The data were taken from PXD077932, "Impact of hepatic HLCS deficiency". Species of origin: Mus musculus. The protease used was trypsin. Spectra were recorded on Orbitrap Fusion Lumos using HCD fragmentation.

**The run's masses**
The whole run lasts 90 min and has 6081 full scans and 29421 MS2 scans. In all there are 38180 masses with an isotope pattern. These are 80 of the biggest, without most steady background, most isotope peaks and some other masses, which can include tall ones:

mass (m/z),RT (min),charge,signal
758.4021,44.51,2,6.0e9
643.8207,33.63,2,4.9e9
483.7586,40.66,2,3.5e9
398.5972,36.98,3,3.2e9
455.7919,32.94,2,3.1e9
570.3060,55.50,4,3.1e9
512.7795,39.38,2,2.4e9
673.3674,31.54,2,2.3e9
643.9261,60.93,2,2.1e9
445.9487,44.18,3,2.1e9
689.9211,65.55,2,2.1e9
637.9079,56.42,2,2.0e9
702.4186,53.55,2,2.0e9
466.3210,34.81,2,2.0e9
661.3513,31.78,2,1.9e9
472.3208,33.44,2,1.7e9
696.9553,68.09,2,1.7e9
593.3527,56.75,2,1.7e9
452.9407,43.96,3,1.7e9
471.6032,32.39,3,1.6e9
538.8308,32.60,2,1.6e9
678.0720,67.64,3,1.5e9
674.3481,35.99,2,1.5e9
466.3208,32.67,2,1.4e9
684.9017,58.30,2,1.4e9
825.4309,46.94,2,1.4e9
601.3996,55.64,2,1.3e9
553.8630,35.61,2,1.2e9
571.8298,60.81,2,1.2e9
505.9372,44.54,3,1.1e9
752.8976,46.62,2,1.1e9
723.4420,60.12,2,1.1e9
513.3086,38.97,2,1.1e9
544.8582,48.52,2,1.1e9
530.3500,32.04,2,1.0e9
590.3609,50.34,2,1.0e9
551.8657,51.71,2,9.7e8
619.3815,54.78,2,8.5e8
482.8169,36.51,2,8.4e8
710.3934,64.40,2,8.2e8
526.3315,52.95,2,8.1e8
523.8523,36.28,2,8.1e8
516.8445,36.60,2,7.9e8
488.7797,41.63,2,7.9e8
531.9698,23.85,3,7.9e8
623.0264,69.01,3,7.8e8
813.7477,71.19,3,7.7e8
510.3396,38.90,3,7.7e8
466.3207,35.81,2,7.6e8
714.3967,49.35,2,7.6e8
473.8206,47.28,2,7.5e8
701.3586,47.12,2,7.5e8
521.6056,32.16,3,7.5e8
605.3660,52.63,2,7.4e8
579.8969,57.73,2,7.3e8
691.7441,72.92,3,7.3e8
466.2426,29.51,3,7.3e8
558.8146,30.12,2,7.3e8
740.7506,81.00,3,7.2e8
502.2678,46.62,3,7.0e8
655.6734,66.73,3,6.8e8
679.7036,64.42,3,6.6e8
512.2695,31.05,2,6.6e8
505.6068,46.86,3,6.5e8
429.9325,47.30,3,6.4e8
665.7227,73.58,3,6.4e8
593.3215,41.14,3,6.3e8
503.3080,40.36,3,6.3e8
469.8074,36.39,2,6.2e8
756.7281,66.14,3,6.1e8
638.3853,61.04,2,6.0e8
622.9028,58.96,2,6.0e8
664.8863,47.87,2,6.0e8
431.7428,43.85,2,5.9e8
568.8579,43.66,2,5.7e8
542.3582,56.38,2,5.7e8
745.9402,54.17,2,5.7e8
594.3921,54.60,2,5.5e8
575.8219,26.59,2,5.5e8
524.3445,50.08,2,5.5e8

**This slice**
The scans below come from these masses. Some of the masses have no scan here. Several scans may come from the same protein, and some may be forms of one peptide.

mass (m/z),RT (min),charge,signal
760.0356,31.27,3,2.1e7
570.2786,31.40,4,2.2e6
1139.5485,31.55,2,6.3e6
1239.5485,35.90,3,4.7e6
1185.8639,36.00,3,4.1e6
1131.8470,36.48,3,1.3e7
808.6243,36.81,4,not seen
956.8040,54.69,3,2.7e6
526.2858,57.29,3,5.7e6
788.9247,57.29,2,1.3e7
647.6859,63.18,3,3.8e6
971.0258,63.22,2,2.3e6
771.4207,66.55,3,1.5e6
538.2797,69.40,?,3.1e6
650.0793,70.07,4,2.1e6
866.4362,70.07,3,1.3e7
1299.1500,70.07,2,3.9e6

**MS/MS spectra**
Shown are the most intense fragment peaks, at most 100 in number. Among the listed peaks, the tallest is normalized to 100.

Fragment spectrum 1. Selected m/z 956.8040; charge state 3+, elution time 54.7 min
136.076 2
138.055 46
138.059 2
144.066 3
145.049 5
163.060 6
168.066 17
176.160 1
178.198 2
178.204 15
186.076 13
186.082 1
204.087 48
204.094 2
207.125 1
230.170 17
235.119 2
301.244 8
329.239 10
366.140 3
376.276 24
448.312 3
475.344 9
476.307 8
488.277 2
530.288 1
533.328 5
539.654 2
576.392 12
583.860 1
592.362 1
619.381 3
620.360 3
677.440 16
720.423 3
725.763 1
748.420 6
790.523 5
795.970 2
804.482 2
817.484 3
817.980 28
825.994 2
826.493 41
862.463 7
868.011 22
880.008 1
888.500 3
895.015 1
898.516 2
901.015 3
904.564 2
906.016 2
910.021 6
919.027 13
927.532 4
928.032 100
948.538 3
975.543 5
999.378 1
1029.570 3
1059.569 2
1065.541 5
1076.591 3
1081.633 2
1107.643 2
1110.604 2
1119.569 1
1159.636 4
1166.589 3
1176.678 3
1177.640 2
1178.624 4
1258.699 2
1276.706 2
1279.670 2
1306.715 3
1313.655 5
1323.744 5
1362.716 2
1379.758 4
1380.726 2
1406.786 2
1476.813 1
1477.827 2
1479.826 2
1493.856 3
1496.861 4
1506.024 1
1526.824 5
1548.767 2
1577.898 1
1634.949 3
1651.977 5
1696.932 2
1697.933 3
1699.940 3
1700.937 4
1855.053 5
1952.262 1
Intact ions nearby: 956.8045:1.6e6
Peak labels:
y1: 376.276
y2: 475.344
y3: 576.392
y4: 677.440
y5: 790.523
y6: 904.564
y9: 1176.678
y10: 1323.744
b1: 329.239
b2: 476.307
b3: 533.328
b4: 620.360
b5: 748.420
b6: 862.463
b7: 975.543
b8: 1076.591
b9: 1177.640
b10: 1276.706
y10-NH3: 1306.715
b8-NH3: 1059.569
b9-H2O: 1159.636
b10-H2O: 1258.699
a1: 301.244
a2: 448.312
a4: 592.362
a5: 720.423
HexNAc fragment oxonium: 138.055
HexNAc fragment oxonium: 144.066
HexNAc-2H2O oxonium: 168.066
HexNAc-H2O oxonium: 186.076
HexNAc oxonium: 204.087
HexHexNAc oxonium: 366.140
Y0++: 826.493
Y1++: 928.032
Y2++: 1029.570
Y3++: 1110.604
Y0: 1651.977
Y1: 1855.053
whole tag: 230.170
First choice: [TMT6plex]-VFGSQN[Glycan:HexNAc2Hex5]LTTVK[TMT6plex] [0.90]
Protein: Hypoxia up-regulated protein 1 (Hyou1, Q9JKR6)

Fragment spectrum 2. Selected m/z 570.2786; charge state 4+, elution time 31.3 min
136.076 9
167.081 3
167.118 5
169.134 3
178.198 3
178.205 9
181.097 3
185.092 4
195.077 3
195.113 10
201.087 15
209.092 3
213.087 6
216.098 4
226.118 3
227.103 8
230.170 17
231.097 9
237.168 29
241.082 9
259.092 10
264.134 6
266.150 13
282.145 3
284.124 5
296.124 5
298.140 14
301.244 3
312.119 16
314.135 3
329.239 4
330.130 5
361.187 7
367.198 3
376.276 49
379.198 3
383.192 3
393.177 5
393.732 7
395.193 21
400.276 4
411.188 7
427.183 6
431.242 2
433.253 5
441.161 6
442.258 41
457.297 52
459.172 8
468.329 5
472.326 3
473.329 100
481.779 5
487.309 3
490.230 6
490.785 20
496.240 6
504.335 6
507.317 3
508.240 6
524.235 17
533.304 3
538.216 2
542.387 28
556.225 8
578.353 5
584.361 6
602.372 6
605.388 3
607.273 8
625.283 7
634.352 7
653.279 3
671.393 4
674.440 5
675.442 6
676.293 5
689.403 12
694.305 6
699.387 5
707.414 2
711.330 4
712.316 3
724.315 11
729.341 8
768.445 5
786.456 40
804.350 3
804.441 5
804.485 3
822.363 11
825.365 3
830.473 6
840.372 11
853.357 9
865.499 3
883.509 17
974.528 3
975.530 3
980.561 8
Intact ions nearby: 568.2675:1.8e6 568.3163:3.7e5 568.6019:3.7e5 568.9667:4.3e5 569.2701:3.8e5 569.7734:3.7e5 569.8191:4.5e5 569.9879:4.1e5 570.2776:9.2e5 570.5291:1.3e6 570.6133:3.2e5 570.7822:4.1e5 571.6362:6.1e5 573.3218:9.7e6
Peak labels:
y1: 376.276
y2: 473.329
y2++: 237.168
y3: 602.372
y4: 689.403
y5: 786.456
y5++: 393.732
y6: 883.509
y6++: 442.258
y7: 980.561
y7++: 490.785
b2: 259.092
b3: 330.130
b4: 459.172
b5: 556.225
b6: 653.279
b7: 724.315
b8: 853.357
y3-H2O: 584.361
y4-H2O: 671.393
y5-H2O: 768.445
y6-H2O: 865.499
y6-H2O++: 433.253
y7-H2O++: 481.779
b2-H2O: 241.082
b3-H2O: 312.119
b4-H2O: 441.161
b5-H2O: 538.216
a2: 231.097
a6: 625.283
a8: 825.365
int(PS-H2O): 167.081
int(PP-CO): 167.118
int(PS): 185.092
int(PP): 195.113
int(EA): 201.087
int(EP-H2O): 209.092
int(SQ): 216.098
int(QP): 226.118
int(EP): 227.103
int(PPS-H2O): 264.134
int(PPA): 266.150
int(PPS): 282.145
int(PSE-H2O): 296.124
int(AEP): 298.140
int(PSE): 314.135
int(PPPS): 379.198
int(AEPP): 395.193
int(PPSE): 411.188
int(EAEP): 427.183
int(PPPSE): 508.240
int(PPAEE): 524.235
whole tag: 230.170
First choice: EEAEPPAEETSQPPPSEPK[TMT6plex] [0.99]
Protein: Hypoxia up-regulated protein 1 (Hyou1, Q9JKR6)

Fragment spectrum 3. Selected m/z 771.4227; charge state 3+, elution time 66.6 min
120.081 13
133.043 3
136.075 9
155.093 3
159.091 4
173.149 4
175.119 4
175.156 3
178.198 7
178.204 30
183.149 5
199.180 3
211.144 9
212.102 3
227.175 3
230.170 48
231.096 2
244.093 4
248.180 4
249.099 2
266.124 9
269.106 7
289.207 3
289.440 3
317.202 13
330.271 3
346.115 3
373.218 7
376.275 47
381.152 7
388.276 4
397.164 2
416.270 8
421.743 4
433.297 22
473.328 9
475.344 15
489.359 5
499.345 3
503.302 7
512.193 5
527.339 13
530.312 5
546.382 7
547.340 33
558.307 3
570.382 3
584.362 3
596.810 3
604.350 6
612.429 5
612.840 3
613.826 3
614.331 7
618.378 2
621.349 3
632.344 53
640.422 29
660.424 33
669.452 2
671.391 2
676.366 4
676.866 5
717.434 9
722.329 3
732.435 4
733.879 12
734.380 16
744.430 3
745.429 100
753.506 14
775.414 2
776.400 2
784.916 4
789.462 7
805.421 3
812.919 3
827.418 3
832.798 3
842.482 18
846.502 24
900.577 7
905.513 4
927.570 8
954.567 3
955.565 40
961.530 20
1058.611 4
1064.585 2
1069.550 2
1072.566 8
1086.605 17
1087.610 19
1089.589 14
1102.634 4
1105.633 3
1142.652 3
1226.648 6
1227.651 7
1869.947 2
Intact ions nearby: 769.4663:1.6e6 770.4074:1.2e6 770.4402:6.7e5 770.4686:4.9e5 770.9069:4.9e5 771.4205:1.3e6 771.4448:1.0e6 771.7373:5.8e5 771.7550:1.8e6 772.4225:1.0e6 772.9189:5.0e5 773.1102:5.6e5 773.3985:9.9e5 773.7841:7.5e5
Peak labels:
y1: 376.275
y2: 433.297
y3: 547.340
y4: 660.424
y5: 846.502
y6: 961.530
y7: 1089.589
y8: 1226.648
y8++: 613.826
b1: 317.202
b2: 416.270
b3: 503.302
b4: 632.344
b5: 745.429
b6: 842.482
b7: 955.565
b8: 1086.605
b10++: 676.366
b11++: 733.879
y3-NH3: 530.312
y7-NH3: 1072.566
y11-H2O++: 775.414
b4-H2O: 614.331
a1: 289.207
a2: 388.276
a4: 604.350
a5: 717.434
a7: 927.570
a8: 1058.611
int(LP-CO): 183.149
int(LP): 211.144
int(QD): 244.093
int(HQ): 266.124
int(MH): 269.106
int(HQD): 381.152
int(MHQ): 397.164
int(MHQD): 512.193
int(PIMHQD): 722.329
W immonium: 159.091
whole tag: 230.170
b10++ isotope: 676.866
b11++ isotope: 734.380
b8 isotope: 1087.610
y8 isotope: 1227.651
First choice: [TMT6plex]-SVSELPIMHQDWLNGK[TMT6plex] [0.99]
Protein: Ig gamma-1 chain C region, membrane-bound form (Ighg1, P01869)
Probably co-isolated: [TMT6plex]-SPLIIFSDC[Carbamidomethyl]NM[Oxidation]ENAVK[TMT6plex] (3+, m/z 771.41): y2 475.344, b3 527.339, y3 546.382, b4 640.422, b5 753.506, y5 789.462, b6 900.577, b8 1102.634

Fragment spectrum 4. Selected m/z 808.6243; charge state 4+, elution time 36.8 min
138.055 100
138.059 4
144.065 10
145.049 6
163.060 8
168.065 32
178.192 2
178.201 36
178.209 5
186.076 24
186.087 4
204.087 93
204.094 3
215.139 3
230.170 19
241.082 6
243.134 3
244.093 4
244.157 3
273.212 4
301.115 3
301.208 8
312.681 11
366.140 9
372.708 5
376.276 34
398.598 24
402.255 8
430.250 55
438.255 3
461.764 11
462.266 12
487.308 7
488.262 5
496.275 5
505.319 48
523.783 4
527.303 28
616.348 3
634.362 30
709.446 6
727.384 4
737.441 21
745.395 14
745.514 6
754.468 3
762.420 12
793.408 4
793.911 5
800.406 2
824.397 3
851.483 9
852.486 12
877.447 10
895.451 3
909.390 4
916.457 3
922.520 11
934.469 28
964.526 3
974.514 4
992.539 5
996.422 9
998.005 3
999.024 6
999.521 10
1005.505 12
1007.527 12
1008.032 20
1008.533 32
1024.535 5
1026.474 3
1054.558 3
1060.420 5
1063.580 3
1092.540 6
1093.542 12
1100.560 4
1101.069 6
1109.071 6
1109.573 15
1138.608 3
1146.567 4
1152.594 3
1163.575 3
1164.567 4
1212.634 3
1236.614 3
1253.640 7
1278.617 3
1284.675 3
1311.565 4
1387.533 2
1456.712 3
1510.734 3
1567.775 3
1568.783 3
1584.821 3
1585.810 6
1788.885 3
Peak labels:
y1: 376.276
y2: 505.319
y3: 634.362
y4: 762.420
y5: 877.447
y6: 934.469
y7: 1005.505
y8: 1092.540
y9: 1163.575
y13: 1584.821
b1: 301.208
b2: 430.250
b3: 527.303
b5: 737.441
b6: 851.483
b7: 922.520
y2-H2O: 487.308
y2-H2O++: 244.157
y3-H2O: 616.348
y4-NH3: 745.395
y4-H2O++: 372.708
y6-H2O: 916.457
y13-NH3: 1567.775
a1: 273.212
a2: 402.255
a5: 709.446
HexNAc fragment oxonium: 138.055
HexNAc fragment oxonium: 144.065
HexNAc-2H2O oxonium: 168.065
HexNAc-H2O oxonium: 186.076
HexNAc oxonium: 204.087
HexHexNAc oxonium: 366.140
Y0++: 1007.527
Y1++: 1109.071
int(NA): 186.087
int(DQ): 244.093
int(GDQ): 301.115
whole tag: 230.170
b6 isotope: 852.486
Y0++ isotope: 1008.032
Y0++ 2nd isotope: 1008.533
y8 isotope: 1093.542
Y1++ isotope: 1109.573
y13-NH3 isotope: 1568.783
First choice: [TMT6plex]-AEPPLN[Glycan:HexNAc2Hex5]ASAGDQEEK[TMT6plex] picked at isotope +1 [0.90]
Protein: Hypoxia up-regulated protein 1 (Hyou1, Q9JKR6)

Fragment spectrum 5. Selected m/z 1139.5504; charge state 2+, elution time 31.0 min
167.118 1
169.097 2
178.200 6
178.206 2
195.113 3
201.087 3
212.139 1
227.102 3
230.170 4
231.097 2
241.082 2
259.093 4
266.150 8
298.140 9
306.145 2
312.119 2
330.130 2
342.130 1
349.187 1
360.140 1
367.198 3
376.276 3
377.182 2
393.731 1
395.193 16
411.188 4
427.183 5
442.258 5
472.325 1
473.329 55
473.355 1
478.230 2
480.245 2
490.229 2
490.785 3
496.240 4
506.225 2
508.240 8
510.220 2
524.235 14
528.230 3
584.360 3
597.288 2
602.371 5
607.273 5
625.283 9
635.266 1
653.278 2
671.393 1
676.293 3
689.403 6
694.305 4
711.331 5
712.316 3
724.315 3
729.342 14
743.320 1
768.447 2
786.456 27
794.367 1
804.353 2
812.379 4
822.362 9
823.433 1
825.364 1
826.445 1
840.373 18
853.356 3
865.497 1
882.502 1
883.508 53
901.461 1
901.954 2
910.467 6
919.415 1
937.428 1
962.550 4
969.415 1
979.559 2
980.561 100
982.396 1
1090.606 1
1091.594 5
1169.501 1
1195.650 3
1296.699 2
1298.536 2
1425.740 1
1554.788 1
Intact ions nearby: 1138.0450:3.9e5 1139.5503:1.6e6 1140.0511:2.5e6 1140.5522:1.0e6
Same neutral mass as scan 2, in a different charge state and at about the same time. Recurring here: that scan's b8, y1, y2, y3, y4, y5, y6 and y7.
Peak labels:
y1: 376.276
y2: 473.329
y3: 602.371
y4: 689.403
y5: 786.456
y6: 883.508
y7: 980.561
y9: 1195.650
y10: 1296.699
y11: 1425.740
y12: 1554.788
y15++: 910.467
b2: 259.093
b3: 330.130
b6: 653.278
b7: 724.315
b8: 853.356
b9: 982.396
b12: 1298.536
y3-H2O: 584.360
y4-H2O: 671.393
y5-H2O: 768.447
y6-H2O: 865.497
y7-H2O: 962.550
y8-H2O: 1090.606
y8-NH3: 1091.594
y15-H2O++: 901.461
y15-NH3++: 901.954
b2-H2O: 241.082
b3-H2O: 312.119
b6-H2O: 635.266
a2: 231.097
a6: 625.283
a8: 825.364
int(PP-CO): 167.118
int(PA): 169.097
int(PP): 195.113
int(EA): 201.087
int(EP): 227.102
int(PPA): 266.150
int(AEP): 298.140
int(EET-H2O): 342.130
int(EET): 360.140
int(AEPP): 395.193
int(PPSE): 411.188
int(EAEP): 427.183
int(PPPSE): 508.240
int(PPAEE): 524.235
int(PAEET): 528.230
whole tag: 230.170
First choice: EEAEPPAEETSQPPPSEPK[TMT6plex] [0.99]
Protein: Hypoxia up-regulated protein 1 (Hyou1, Q9JKR6)

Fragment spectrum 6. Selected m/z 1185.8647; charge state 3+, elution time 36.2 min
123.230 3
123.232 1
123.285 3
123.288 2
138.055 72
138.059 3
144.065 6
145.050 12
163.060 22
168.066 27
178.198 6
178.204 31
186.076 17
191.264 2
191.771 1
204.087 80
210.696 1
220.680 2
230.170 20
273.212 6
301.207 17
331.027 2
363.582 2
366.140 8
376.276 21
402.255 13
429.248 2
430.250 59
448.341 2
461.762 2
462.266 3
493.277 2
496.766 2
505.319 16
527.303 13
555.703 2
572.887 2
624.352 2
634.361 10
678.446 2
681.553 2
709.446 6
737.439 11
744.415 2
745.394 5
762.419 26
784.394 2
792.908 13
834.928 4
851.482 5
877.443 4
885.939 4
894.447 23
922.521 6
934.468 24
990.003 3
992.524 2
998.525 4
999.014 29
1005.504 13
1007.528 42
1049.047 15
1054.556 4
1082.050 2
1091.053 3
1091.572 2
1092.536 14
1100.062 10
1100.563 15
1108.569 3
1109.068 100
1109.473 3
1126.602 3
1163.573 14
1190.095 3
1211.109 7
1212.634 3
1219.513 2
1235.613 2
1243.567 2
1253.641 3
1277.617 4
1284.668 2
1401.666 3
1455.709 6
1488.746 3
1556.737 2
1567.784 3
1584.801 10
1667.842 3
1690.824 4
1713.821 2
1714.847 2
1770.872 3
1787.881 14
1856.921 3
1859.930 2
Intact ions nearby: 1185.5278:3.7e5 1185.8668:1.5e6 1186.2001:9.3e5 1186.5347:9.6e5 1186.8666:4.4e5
Peak labels:
y1: 376.276
y2: 505.319
y3: 634.361
y4: 762.419
y5: 877.443
y6: 934.468
y7: 1005.504
y8: 1092.536
y9: 1163.573
y10: 1277.617
y13: 1584.801
y13++: 792.908
b1: 301.207
b2: 430.250
b3: 527.303
b4: 624.352
b5: 737.439
b6: 851.482
b7: 922.521
y4-H2O: 744.415
y4-NH3: 745.394
y13-NH3: 1567.784
y13-NH3++: 784.394
b8-NH3: 992.524
b11-NH3: 1235.613
a1: 273.212
a2: 402.255
a5: 709.446
HexNAc fragment oxonium: 138.055
HexNAc fragment oxonium: 144.065
HexNAc-2H2O oxonium: 168.066
HexNAc-H2O oxonium: 186.076
HexNAc oxonium: 204.087
HexHexNAc oxonium: 366.140
Y0++: 1007.528
Y1++: 1109.068
int(PPLNA): 493.277
whole tag: 230.170
First choice: [TMT6plex]-AEPPLN[Glycan:HexNAc2Hex7]ASAGDQEEK[TMT6plex] picked at isotope +1 [0.90]
Protein: Hypoxia up-regulated protein 1 (Hyou1, Q9JKR6)

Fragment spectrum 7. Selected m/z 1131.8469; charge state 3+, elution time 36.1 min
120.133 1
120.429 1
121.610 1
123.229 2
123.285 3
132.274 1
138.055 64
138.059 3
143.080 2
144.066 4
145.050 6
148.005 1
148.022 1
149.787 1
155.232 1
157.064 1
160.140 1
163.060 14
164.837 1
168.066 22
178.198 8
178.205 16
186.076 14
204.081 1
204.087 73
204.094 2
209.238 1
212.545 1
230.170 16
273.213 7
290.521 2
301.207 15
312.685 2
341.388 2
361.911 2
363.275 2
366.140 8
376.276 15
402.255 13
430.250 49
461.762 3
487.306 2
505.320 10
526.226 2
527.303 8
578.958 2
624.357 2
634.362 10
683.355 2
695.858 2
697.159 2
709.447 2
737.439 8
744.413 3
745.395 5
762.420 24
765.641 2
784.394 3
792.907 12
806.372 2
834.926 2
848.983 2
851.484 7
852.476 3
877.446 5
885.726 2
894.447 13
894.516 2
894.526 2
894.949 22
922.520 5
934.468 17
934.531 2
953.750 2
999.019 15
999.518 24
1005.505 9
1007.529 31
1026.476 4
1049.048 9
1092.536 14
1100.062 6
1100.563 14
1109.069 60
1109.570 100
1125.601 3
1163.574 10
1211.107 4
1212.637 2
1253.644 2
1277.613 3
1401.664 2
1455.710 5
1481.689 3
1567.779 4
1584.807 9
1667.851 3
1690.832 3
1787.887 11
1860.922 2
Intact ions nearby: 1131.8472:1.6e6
Peak labels:
y1: 376.276
y2: 505.320
y3: 634.362
y4: 762.420
y5: 877.446
y6: 934.468
y7: 1005.505
y8: 1092.536
y9: 1163.574
y10: 1277.613
y11++: 695.858
y13: 1584.807
y13++: 792.907
b1: 301.207
b2: 430.250
b3: 527.303
b4: 624.357
b5: 737.439
b6: 851.484
b7: 922.520
y2-H2O: 487.306
y4-H2O: 744.413
y4-NH3: 745.395
y13-NH3: 1567.779
y13-NH3++: 784.394
a1: 273.213
a2: 402.255
a5: 709.447
a7: 894.526
HexNAc fragment oxonium: 138.055
HexNAc fragment oxonium: 144.066
HexNAc-2H2O oxonium: 168.066
HexNAc-H2O oxonium: 186.076
HexNAc oxonium: 204.087
HexHexNAc oxonium: 366.140
Y0++: 1007.529
Y1++: 1109.069
whole tag: 230.170
Y1++ isotope: 1109.570
First choice: [TMT6plex]-AEPPLN[Glycan:HexNAc2Hex6]ASAGDQEEK[TMT6plex] picked at isotope +1 [0.90]
Protein: Hypoxia up-regulated protein 1 (Hyou1, Q9JKR6)

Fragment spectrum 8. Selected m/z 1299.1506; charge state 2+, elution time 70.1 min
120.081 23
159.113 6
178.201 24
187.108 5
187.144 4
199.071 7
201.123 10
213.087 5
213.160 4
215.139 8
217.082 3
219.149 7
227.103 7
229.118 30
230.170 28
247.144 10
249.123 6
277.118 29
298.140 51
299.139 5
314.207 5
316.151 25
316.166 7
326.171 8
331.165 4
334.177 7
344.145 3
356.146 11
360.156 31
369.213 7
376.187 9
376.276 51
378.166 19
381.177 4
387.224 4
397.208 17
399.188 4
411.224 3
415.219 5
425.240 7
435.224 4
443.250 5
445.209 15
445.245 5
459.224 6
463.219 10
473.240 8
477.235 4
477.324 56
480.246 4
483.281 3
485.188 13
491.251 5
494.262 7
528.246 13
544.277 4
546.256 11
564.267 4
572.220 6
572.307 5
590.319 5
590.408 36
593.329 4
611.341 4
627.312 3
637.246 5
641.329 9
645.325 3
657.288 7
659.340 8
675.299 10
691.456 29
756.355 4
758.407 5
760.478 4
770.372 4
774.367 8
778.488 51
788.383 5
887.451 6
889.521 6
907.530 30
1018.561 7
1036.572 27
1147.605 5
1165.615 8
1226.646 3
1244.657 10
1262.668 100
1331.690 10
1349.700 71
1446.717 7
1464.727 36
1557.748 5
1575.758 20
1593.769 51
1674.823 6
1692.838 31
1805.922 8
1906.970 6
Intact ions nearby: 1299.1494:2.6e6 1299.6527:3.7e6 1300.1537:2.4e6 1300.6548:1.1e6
Peak labels:
y1: 376.276
y2: 477.324
y3: 590.408
y4: 691.456
y5: 778.488
y6: 907.530
y7: 1036.572
y8: 1165.615
y9: 1262.668
y10: 1349.700
y11: 1464.727
y12: 1593.769
y13: 1692.838
y14: 1805.922
y15: 1906.970
b2: 229.118
b3: 316.151
b4: 415.219
y5-H2O: 760.478
y6-H2O: 889.521
y7-H2O: 1018.561
y8-H2O: 1147.605
y9-H2O: 1244.657
y10-H2O: 1331.690
y11-H2O: 1446.717
y12-H2O: 1575.758
y12-H2O++: 788.383
y13-H2O: 1674.823
b3-H2O: 298.140
b4-H2O: 397.208
b5-H2O: 544.277
b7-H2O: 774.367
b8-H2O: 887.451
a2: 201.123
a4: 387.224
int(SV-CO): 159.113
int(SV): 187.108
int(TL-CO): 187.144
int(ES-H2O): 199.071
int(LV): 213.160
int(TL): 215.139
int(ES): 217.082
int(VF-CO): 219.149
int(PE): 227.103
int(VF): 247.144
int(FE-CO): 249.123
int(FE): 277.118
int(TLV): 314.207
int(SVF-H2O): 316.166
int(SVF): 334.177
int(VED): 344.145
int(PEE): 356.146
int(FET-H2O): 360.156
int(VFE): 376.187
int(FET): 378.166
int(ETLV): 443.250
int(ESVF): 463.219
int(VFET): 477.235
int(PEEE): 485.188
int(FETL): 491.251
int(PEEES): 572.220
F immonium: 120.081
whole tag: 230.170
First choice: VESVFETLVEDSPEEESTLTK[TMT6plex] [0.99]
Protein: Hypoxia up-regulated protein 1 (Hyou1, Q9JKR6)

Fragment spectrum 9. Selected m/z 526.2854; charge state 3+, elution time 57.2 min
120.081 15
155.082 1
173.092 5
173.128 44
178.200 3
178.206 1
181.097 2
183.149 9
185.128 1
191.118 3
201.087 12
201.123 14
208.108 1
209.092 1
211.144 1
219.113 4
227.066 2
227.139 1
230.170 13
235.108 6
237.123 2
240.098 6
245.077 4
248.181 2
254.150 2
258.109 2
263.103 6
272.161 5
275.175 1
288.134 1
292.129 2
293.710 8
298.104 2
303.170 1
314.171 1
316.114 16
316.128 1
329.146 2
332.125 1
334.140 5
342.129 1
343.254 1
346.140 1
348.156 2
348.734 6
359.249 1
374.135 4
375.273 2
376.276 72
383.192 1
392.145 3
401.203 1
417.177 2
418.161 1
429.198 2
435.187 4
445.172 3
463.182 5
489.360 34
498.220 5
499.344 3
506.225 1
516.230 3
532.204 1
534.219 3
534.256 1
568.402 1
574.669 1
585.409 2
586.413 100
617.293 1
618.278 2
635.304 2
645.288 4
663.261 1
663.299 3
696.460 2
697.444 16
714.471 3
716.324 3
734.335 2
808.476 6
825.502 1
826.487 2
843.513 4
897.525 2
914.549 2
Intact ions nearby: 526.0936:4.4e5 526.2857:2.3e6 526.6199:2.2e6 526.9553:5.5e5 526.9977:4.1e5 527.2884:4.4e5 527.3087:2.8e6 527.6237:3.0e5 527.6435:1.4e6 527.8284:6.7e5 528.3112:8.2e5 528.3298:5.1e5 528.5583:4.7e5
Peak labels:
y1: 376.276
y2: 489.360
y3: 586.413
y3++: 293.710
y4: 714.471
y5: 843.513
y6: 914.549
b2: 201.123
b3: 272.161
b4: 401.203
b5: 516.230
b6: 663.299
b7: 734.335
y1-NH3: 359.249
y3-H2O: 568.402
y4-H2O: 696.460
y4-NH3: 697.444
y5-H2O: 825.502
y5-NH3: 826.487
y6-NH3: 897.525
b3-H2O: 254.150
b4-H2O: 383.192
b5-H2O: 498.220
b6-H2O: 645.288
b7-H2O: 716.324
a2: 173.128
a6: 635.304
int(AE-CO): 173.092
int(PI-CO): 183.149
int(LA): 185.128
int(FA-CO): 191.118
int(AE): 201.087
int(PI): 211.144
int(FA): 219.113
int(ED-H2O): 227.066
int(DF-CO): 235.108
int(EQ-H2O): 240.098
int(ED): 245.077
int(EQ): 258.109
int(DF): 263.103
int(AED-H2O): 298.104
int(LAE): 314.171
int(AED): 316.114
int(AEQ): 329.146
int(DFA): 334.140
int(FAE): 348.156
int(EDF-H2O): 374.135
int(EDF): 392.145
int(LAED): 429.198
int(AEDF): 463.182
F immonium: 120.081
whole tag: 230.170
First choice: SLAEDFAEQPIK[TMT6plex] [0.99]
Protein: Hypoxia up-regulated protein 1 (Hyou1, Q9JKR6)

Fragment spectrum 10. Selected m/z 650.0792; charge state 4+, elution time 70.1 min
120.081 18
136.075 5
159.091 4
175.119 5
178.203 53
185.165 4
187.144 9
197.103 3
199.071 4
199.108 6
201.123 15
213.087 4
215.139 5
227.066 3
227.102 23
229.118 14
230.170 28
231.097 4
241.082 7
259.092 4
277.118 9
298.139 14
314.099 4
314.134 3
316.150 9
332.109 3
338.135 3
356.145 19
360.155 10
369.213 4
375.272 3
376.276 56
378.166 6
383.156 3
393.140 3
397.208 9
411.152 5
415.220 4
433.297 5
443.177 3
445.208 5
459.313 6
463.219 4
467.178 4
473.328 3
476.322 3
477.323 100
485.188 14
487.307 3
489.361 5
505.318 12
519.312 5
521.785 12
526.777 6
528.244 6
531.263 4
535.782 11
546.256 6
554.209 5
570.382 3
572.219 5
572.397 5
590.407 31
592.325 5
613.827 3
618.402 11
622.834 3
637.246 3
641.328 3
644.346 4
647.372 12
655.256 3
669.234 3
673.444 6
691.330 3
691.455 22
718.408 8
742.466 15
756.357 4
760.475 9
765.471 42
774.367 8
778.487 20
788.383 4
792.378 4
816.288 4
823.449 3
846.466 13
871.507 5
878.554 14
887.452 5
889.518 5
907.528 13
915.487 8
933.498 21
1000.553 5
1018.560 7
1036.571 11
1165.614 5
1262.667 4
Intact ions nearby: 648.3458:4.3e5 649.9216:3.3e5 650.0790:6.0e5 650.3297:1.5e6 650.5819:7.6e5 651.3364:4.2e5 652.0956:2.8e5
The same neutral mass as scan 8, in a different charge state and at about the same time. The peaks in common include that scan's y2, y3, y4, y5, y6, y7, y8 and y9.
Peak labels:
y1: 376.276
y2: 477.323
y3: 590.407
y4: 691.455
y5: 778.487
y6: 907.528
y7: 1036.571
y8: 1165.614
y9: 1262.667
b2: 229.118
b3: 316.150
b4: 415.220
b6: 691.330
b7: 792.378
y2-H2O: 459.313
y3-H2O: 572.397
y4-H2O: 673.444
y5-H2O: 760.475
y6-H2O: 889.518
y7-H2O: 1018.560
y9-H2O++: 622.834
y12-H2O++: 788.383
b3-H2O: 298.139
b4-H2O: 397.208
b7-H2O: 774.367
b8-H2O: 887.452
a2: 201.123
int(TL-CO): 187.144
int(PE-CO): 199.108
int(ET-H2O): 213.087
int(TL): 215.139
int(PE): 227.102
int(ET): 231.097
int(EE-H2O): 241.082
int(EE): 259.092
int(FE): 277.118
int(EDS-H2O): 314.099
int(SPE): 314.134
int(EDS): 332.109
int(PEE-H2O): 338.135
int(PEE): 356.145
int(FET-H2O): 360.155
int(FET): 378.166
int(SPEE): 443.177
int(ESVF): 463.219
int(PEEE): 485.188
int(PEEES): 572.219
F immonium: 120.081
whole tag: 230.170
First choice: VESVFETLVEDSPEEESTLTK[TMT6plex] [0.99]
Protein: Hypoxia up-regulated protein 1 (Hyou1, Q9JKR6)

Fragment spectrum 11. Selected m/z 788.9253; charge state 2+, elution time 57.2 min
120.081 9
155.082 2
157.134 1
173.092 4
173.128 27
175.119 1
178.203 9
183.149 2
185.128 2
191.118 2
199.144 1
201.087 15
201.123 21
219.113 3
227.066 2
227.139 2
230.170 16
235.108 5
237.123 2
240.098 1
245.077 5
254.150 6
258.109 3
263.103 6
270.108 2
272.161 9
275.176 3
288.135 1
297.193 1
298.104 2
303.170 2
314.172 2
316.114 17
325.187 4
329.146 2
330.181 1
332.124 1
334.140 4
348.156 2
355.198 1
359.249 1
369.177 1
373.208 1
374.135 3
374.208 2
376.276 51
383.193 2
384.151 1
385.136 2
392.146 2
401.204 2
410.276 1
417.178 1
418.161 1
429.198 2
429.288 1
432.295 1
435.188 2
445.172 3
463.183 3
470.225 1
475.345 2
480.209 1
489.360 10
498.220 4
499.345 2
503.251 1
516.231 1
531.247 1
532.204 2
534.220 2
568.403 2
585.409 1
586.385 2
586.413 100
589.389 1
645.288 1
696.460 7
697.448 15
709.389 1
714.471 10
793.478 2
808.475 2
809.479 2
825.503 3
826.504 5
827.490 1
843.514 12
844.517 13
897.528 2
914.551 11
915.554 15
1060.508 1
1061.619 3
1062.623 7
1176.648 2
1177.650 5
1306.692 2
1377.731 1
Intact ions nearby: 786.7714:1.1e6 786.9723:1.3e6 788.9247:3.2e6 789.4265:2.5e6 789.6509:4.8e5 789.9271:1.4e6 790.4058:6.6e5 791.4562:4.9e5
The same neutral mass as scan 9, at another charge and at about the same time. Shared peaks include scan 9's b4, b5, y1, y2, y3, y4, y5 and y6.
Peak labels:
y1: 376.276
y2: 489.360
y3: 586.413
y4: 714.471
y5: 843.514
y6: 914.551
y7: 1061.619
y8: 1176.648
b2: 201.123
b3: 272.161
b4: 401.204
b5: 516.231
y1-NH3: 359.249
y3-H2O: 568.403
y4-H2O: 696.460
y4-NH3: 697.448
y5-H2O: 825.503
y6-NH3: 897.528
b3-H2O: 254.150
b4-H2O: 383.193
b5-H2O: 498.220
b6-H2O: 645.288
a2: 173.128
a4: 373.208
int(LA-CO): 157.134
int(AE-CO): 173.092
int(LA): 185.128
int(FA-CO): 191.118
int(AE): 201.087
int(FA): 219.113
int(ED-H2O): 227.066
int(DF-CO): 235.108
int(EQ-H2O): 240.098
int(ED): 245.077
int(EQ): 258.109
int(DF): 263.103
int(AED-H2O): 298.104
int(LAE): 314.172
int(AED): 316.114
int(AEQ): 329.146
int(DFA): 334.140
int(FAE): 348.156
int(EDF-H2O): 374.135
int(EDF): 392.146
int(LAED): 429.198
int(AEDF): 463.183
F immonium: 120.081
whole tag: 230.170
y5 isotope: 844.517
First choice: SLAEDFAEQPIK[TMT6plex] [0.99]
Protein: Hypoxia up-regulated protein 1 (Hyou1, Q9JKR6)

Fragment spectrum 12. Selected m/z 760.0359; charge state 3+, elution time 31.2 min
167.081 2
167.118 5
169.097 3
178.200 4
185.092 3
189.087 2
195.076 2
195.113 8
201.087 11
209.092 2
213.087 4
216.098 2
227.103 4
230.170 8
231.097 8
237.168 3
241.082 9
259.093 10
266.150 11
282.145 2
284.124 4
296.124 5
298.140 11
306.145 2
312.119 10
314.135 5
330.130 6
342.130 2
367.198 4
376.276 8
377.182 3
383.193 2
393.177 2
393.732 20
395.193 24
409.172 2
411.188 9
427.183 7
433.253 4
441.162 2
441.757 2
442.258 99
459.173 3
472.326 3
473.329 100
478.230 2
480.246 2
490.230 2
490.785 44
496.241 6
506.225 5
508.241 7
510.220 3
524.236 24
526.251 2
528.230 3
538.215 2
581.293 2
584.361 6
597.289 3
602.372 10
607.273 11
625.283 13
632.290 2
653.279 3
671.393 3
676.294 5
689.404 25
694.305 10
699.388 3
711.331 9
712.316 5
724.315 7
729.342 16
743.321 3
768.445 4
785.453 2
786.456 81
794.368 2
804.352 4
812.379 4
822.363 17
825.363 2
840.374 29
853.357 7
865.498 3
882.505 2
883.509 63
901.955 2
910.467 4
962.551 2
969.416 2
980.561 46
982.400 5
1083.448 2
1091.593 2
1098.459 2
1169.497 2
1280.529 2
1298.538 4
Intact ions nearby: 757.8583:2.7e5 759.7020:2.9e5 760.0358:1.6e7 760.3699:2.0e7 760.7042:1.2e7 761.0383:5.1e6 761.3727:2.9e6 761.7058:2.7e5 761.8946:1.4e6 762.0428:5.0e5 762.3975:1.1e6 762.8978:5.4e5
Same neutral mass as scan 5, at another charge and at about the same time. Recurring here: that scan's y1, y2, y3, y4, y5, y6, y7 and y15++.
Peak labels:
y1: 376.276
y2: 473.329
y2++: 237.168
y3: 602.372
y4: 689.404
y5: 786.456
y5++: 393.732
y6: 883.509
y6++: 442.258
y7: 980.561
y7++: 490.785
y15++: 910.467
b2: 259.093
b3: 330.130
b4: 459.173
b6: 653.279
b7: 724.315
b8: 853.357
b9: 982.400
b10: 1083.448
b12: 1298.538
y3-H2O: 584.361
y4-H2O: 671.393
y5-H2O: 768.445
y6-H2O: 865.498
y6-H2O++: 433.253
y7-H2O: 962.551
y8-NH3: 1091.593
y15-NH3++: 901.955
b2-H2O: 241.082
b3-H2O: 312.119
b4-H2O: 441.162
b5-H2O: 538.215
b12-H2O: 1280.529
a2: 231.097
a6: 625.283
a8: 825.363
int(PS-H2O): 167.081
int(PP-CO): 167.118
int(PA): 169.097
int(PS): 185.092
int(TS): 189.087
int(PP): 195.113
int(EA): 201.087
int(EP-H2O): 209.092
int(SQ): 216.098
int(EP): 227.103
int(PPA): 266.150
int(PPS): 282.145
int(PSE-H2O): 296.124
int(AEP): 298.140
int(PSE): 314.135
int(AEPP): 395.193
int(PPSE): 411.188
int(EAEP): 427.183
int(PPPSE): 508.241
int(PPAEE): 524.236
int(PAEET): 528.230
whole tag: 230.170
First choice: EEAEPPAEETSQPPPSEPK[TMT6plex] [0.99]
Protein: Hypoxia up-regulated protein 1 (Hyou1, Q9JKR6)

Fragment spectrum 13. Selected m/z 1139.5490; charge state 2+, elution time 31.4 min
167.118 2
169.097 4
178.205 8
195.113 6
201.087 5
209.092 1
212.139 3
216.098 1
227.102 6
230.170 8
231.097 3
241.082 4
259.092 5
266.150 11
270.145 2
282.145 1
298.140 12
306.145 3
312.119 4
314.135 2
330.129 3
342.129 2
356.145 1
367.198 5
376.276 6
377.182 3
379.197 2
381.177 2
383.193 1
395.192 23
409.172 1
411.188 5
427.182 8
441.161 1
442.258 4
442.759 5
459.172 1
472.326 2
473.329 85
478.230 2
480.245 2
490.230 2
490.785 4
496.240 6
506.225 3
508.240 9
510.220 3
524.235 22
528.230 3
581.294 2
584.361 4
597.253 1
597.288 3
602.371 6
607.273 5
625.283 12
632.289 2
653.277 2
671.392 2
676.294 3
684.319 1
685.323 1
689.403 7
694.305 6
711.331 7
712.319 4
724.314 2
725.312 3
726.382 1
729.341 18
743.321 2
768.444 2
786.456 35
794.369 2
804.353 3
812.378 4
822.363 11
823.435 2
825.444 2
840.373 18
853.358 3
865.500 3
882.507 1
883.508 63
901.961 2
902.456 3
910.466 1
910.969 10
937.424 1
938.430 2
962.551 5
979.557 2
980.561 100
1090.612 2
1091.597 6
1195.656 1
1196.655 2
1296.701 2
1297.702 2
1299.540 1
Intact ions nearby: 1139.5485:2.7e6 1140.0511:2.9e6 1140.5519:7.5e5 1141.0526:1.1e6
The same neutral mass as scan 2, at another charge and at about the same time. The peaks in common include that scan's b8, y1, y2, y3, y4, y5, y6 and y7.
Peak labels:
y1: 376.276
y2: 473.329
y3: 602.371
y4: 689.403
y5: 786.456
y6: 883.508
y7: 980.561
y9: 1195.656
y10: 1296.701
y15++: 910.466
b2: 259.092
b3: 330.129
b4: 459.172
b6: 653.277
b7: 724.314
b8: 853.358
y3-H2O: 584.361
y4-H2O: 671.392
y5-H2O: 768.444
y6-H2O: 865.500
y7-H2O: 962.551
y8-H2O: 1090.612
y8-NH3: 1091.597
y15-NH3++: 901.961
b2-H2O: 241.082
b3-H2O: 312.119
b4-H2O: 441.161
a2: 231.097
a6: 625.283
int(PP-CO): 167.118
int(PA): 169.097
int(PP): 195.113
int(EA): 201.087
int(EP-H2O): 209.092
int(SQ): 216.098
int(EP): 227.102
int(PPA): 266.150
int(PPS): 282.145
int(AEP): 298.140
int(PSE): 314.135
int(PPPS): 379.197
int(AEPP): 395.192
int(PPSE): 411.188
int(EAEP): 427.182
int(PPPSE): 508.240
int(PPAEE): 524.235
int(PAEET): 528.230
whole tag: 230.170
y15-NH3++ isotope: 902.456
y10 isotope: 1297.702
First choice: EEAEPPAEETSQPPPSEPK[TMT6plex] [0.99]
Protein: Hypoxia up-regulated protein 1 (Hyou1, Q9JKR6)

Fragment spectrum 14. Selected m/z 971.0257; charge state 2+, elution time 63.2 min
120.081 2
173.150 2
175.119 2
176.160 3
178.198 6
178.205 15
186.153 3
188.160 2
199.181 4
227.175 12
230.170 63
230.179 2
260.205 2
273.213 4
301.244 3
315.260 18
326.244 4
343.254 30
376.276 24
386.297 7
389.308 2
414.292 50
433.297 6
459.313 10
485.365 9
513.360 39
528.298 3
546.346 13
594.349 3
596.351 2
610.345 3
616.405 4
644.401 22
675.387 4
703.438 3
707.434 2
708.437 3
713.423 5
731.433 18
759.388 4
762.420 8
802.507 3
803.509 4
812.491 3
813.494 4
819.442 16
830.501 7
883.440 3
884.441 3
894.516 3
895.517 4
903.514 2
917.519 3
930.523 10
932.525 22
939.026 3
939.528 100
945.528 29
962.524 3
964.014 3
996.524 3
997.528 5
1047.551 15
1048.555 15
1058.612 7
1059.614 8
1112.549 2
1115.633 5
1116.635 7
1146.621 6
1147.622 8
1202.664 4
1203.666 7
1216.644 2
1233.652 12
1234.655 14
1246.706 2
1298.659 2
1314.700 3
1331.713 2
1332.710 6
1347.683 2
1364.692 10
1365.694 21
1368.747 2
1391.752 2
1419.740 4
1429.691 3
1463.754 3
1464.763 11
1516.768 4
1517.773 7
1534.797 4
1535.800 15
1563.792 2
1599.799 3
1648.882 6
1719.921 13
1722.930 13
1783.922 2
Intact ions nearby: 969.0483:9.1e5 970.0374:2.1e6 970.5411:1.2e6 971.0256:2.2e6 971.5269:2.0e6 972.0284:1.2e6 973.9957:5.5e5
Peak labels:
y1: 376.276
y3: 610.345
y6: 883.440
y7: 996.524
b1: 343.254
b2: 414.292
b3: 513.360
b4: 644.401
b5: 731.433
b6: 830.501
b7: 945.528
b8: 1058.612
b9: 1115.633
b10: 1202.664
b11: 1331.713
y2-CH4SO: 459.313
y3-CH4SO: 546.346
y4-CH4SO: 675.387
y5-CH4SO: 762.420
y6-CH4SO: 819.442
y7-CH4SO: 932.525
y8-CH4SO: 1047.551
y9-CH4SO: 1146.621
y10-CH4SO: 1233.652
y11-CH4SO: 1364.692
y12-CH4SO: 1463.754
y13-CH4SO: 1534.797
b5-H2O: 713.423
b6-H2O: 812.491
a1: 315.260
a2: 386.297
a3: 485.365
a4: 616.405
a5: 703.438
a6: 802.507
parent-CH4SO++: 939.026
whole tag: 230.170
y6 isotope: 884.441
y8-CH4SO isotope: 1048.555
b8 isotope: 1059.614
y9-CH4SO isotope: 1147.622
y10-CH4SO isotope: 1234.655
First choice: [TMT6plex]-LAVMSVDLGSESM[Oxidation]K[TMT6plex] [0.99]
Protein: Hypoxia up-regulated protein 1 (Hyou1, Q9JKR6)

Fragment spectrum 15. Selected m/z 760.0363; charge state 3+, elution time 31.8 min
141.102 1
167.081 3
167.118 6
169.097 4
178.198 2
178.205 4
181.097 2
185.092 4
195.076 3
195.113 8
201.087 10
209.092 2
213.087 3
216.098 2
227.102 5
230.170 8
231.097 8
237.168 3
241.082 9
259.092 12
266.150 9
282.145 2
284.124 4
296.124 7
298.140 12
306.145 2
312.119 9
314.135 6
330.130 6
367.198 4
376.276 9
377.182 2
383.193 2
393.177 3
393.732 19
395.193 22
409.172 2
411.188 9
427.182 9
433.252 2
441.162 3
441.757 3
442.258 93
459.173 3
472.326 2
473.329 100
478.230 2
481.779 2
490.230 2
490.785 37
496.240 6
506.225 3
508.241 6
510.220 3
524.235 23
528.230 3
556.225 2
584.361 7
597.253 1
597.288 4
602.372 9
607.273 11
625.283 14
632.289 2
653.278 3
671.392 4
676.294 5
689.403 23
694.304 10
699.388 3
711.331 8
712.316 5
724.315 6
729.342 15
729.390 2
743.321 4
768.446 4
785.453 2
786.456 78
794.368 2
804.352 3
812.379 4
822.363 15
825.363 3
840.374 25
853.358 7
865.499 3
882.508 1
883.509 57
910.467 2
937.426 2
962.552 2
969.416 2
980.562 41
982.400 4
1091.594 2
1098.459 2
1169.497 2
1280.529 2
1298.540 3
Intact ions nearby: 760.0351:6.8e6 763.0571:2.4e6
Same neutral mass as scan 5, at another charge. The peaks in common include that scan's y1, y2, y3, y4, y5, y6, y7 and y15++.
Peak labels:
y1: 376.276
y2: 473.329
y2++: 237.168
y3: 602.372
y4: 689.403
y5: 786.456
y5++: 393.732
y6: 883.509
y6++: 442.258
y7: 980.562
y7++: 490.785
y15++: 910.467
b2: 259.092
b3: 330.130
b4: 459.173
b5: 556.225
b6: 653.278
b7: 724.315
b8: 853.358
b9: 982.400
b12: 1298.540
y3-H2O: 584.361
y4-H2O: 671.392
y5-H2O: 768.446
y6-H2O: 865.499
y6-H2O++: 433.252
y7-H2O: 962.552
y7-H2O++: 481.779
y8-NH3: 1091.594
b2-H2O: 241.082
b3-H2O: 312.119
b4-H2O: 441.162
b12-H2O: 1280.529
a2: 231.097
a5: 528.230
a6: 625.283
a8: 825.363
int(PA-CO): 141.102
int(PS-H2O): 167.081
int(PP-CO): 167.118
int(PA): 169.097
int(PS): 185.092
int(PP): 195.113
int(EA): 201.087
int(EP-H2O): 209.092
int(SQ): 216.098
int(EP): 227.102
int(PPA): 266.150
int(PPS): 282.145
int(PSE-H2O): 296.124
int(AEP): 298.140
int(PSE): 314.135
int(AEPP): 395.193
int(PPSE): 411.188
int(EAEP): 427.182
int(PPPSE): 508.241
int(PPAEE): 524.235
whole tag: 230.170
First choice: EEAEPPAEETSQPPPSEPK[TMT6plex] [0.99]
Protein: Hypoxia up-regulated protein 1 (Hyou1, Q9JKR6)

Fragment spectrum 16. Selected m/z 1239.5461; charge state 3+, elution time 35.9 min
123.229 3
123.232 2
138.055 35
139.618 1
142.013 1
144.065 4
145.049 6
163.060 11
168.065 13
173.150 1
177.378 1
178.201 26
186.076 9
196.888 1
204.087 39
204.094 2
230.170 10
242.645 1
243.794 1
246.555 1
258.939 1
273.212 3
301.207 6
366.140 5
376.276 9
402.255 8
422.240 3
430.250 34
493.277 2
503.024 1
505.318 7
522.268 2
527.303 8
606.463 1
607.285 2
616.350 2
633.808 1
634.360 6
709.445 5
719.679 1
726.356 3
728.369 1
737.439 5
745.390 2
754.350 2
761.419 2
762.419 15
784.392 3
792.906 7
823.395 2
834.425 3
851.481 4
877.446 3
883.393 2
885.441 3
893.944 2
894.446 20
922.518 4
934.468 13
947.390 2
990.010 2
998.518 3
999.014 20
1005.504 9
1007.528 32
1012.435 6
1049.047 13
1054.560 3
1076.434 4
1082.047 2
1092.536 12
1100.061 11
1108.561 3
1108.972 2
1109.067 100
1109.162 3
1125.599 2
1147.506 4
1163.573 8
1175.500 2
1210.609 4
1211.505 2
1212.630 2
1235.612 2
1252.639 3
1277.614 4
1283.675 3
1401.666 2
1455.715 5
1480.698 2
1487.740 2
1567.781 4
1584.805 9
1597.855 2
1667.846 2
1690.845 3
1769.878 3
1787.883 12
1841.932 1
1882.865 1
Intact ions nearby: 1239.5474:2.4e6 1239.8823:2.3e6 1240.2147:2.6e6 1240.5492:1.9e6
Peak labels:
y1: 376.276
y2: 505.318
y3: 634.360
y4: 762.419
y5: 877.446
y6: 934.468
y7: 1005.504
y8: 1092.536
y9: 1163.573
y10: 1277.614
y12: 1487.740
y13: 1584.805
y13++: 792.906
b1: 301.207
b2: 430.250
b3: 527.303
b5: 737.439
b6: 851.481
b7: 922.518
b11: 1252.639
y3-H2O: 616.350
y4-NH3: 745.390
y13-NH3: 1567.781
y13-NH3++: 784.392
b11-NH3: 1235.612
a1: 273.212
a2: 402.255
a5: 709.445
HexNAc fragment oxonium: 138.055
HexNAc fragment oxonium: 144.065
HexNAc-2H2O oxonium: 168.065
HexNAc-H2O oxonium: 186.076
HexNAc oxonium: 204.087
HexHexNAc oxonium: 366.140
Y0++: 1007.528
Y1++: 1109.067
Y2++: 1210.609
int(PPLN): 422.240
int(PPLNA): 493.277
whole tag: 230.170
First choice: [TMT6plex]-AEPPLN[Glycan:HexNAc2Hex8]ASAGDQEEK[TMT6plex] [0.90]
Protein: Hypoxia up-regulated protein 1 (Hyou1, Q9JKR6)

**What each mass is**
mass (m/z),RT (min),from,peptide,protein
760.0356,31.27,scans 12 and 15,EEAEPPAEETSQPPPSEPK[TMT6plex],Hyou1
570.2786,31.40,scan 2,EEAEPPAEETSQPPPSEPK[TMT6plex],Hyou1
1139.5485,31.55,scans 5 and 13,EEAEPPAEETSQPPPSEPK[TMT6plex],Hyou1
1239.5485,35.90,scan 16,[TMT6plex]-AEPPLN[Glycan:HexNAc2Hex8]ASAGDQEEK[TMT6plex],Hyou1
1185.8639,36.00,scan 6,[TMT6plex]-AEPPLN[Glycan:HexNAc2Hex7]ASAGDQEEK[TMT6plex] picked at isotope +1,Hyou1
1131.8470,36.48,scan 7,[TMT6plex]-AEPPLN[Glycan:HexNAc2Hex6]ASAGDQEEK[TMT6plex] picked at isotope +1,Hyou1
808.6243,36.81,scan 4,[TMT6plex]-AEPPLN[Glycan:HexNAc2Hex5]ASAGDQEEK[TMT6plex] picked at isotope +1,Hyou1
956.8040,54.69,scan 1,[TMT6plex]-VFGSQN[Glycan:HexNAc2Hex5]LTTVK[TMT6plex],Hyou1
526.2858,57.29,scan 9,SLAEDFAEQPIK[TMT6plex],Hyou1
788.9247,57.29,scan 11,SLAEDFAEQPIK[TMT6plex],Hyou1
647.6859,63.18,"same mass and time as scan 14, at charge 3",[TMT6plex]-LAVMSVDLGSESM[Oxidation]K[TMT6plex],Hyou1
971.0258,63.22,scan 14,[TMT6plex]-LAVMSVDLGSESM[Oxidation]K[TMT6plex],Hyou1
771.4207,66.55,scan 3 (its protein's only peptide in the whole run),[TMT6plex]-SVSELPIMHQDWLNGK[TMT6plex],Ighg1 (rests on one peptide)
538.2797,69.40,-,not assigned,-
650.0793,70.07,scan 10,VESVFETLVEDSPEEESTLTK[TMT6plex],Hyou1
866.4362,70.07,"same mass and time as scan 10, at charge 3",VESVFETLVEDSPEEESTLTK[TMT6plex],Hyou1
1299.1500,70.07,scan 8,VESVFETLVEDSPEEESTLTK[TMT6plex],Hyou1

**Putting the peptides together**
- Scans 1, 2, 4, 5, 6, 7, 8, 9, 10, 11, 12, 13, 14, 15 and 16: 6 peptides of Hypoxia up-regulated protein 1 (Hyou1, Q9JKR6). These scans cover residues 33-46, 159-170, 510-520, 556-576, 624-642 and 926-940 of its 999 residues.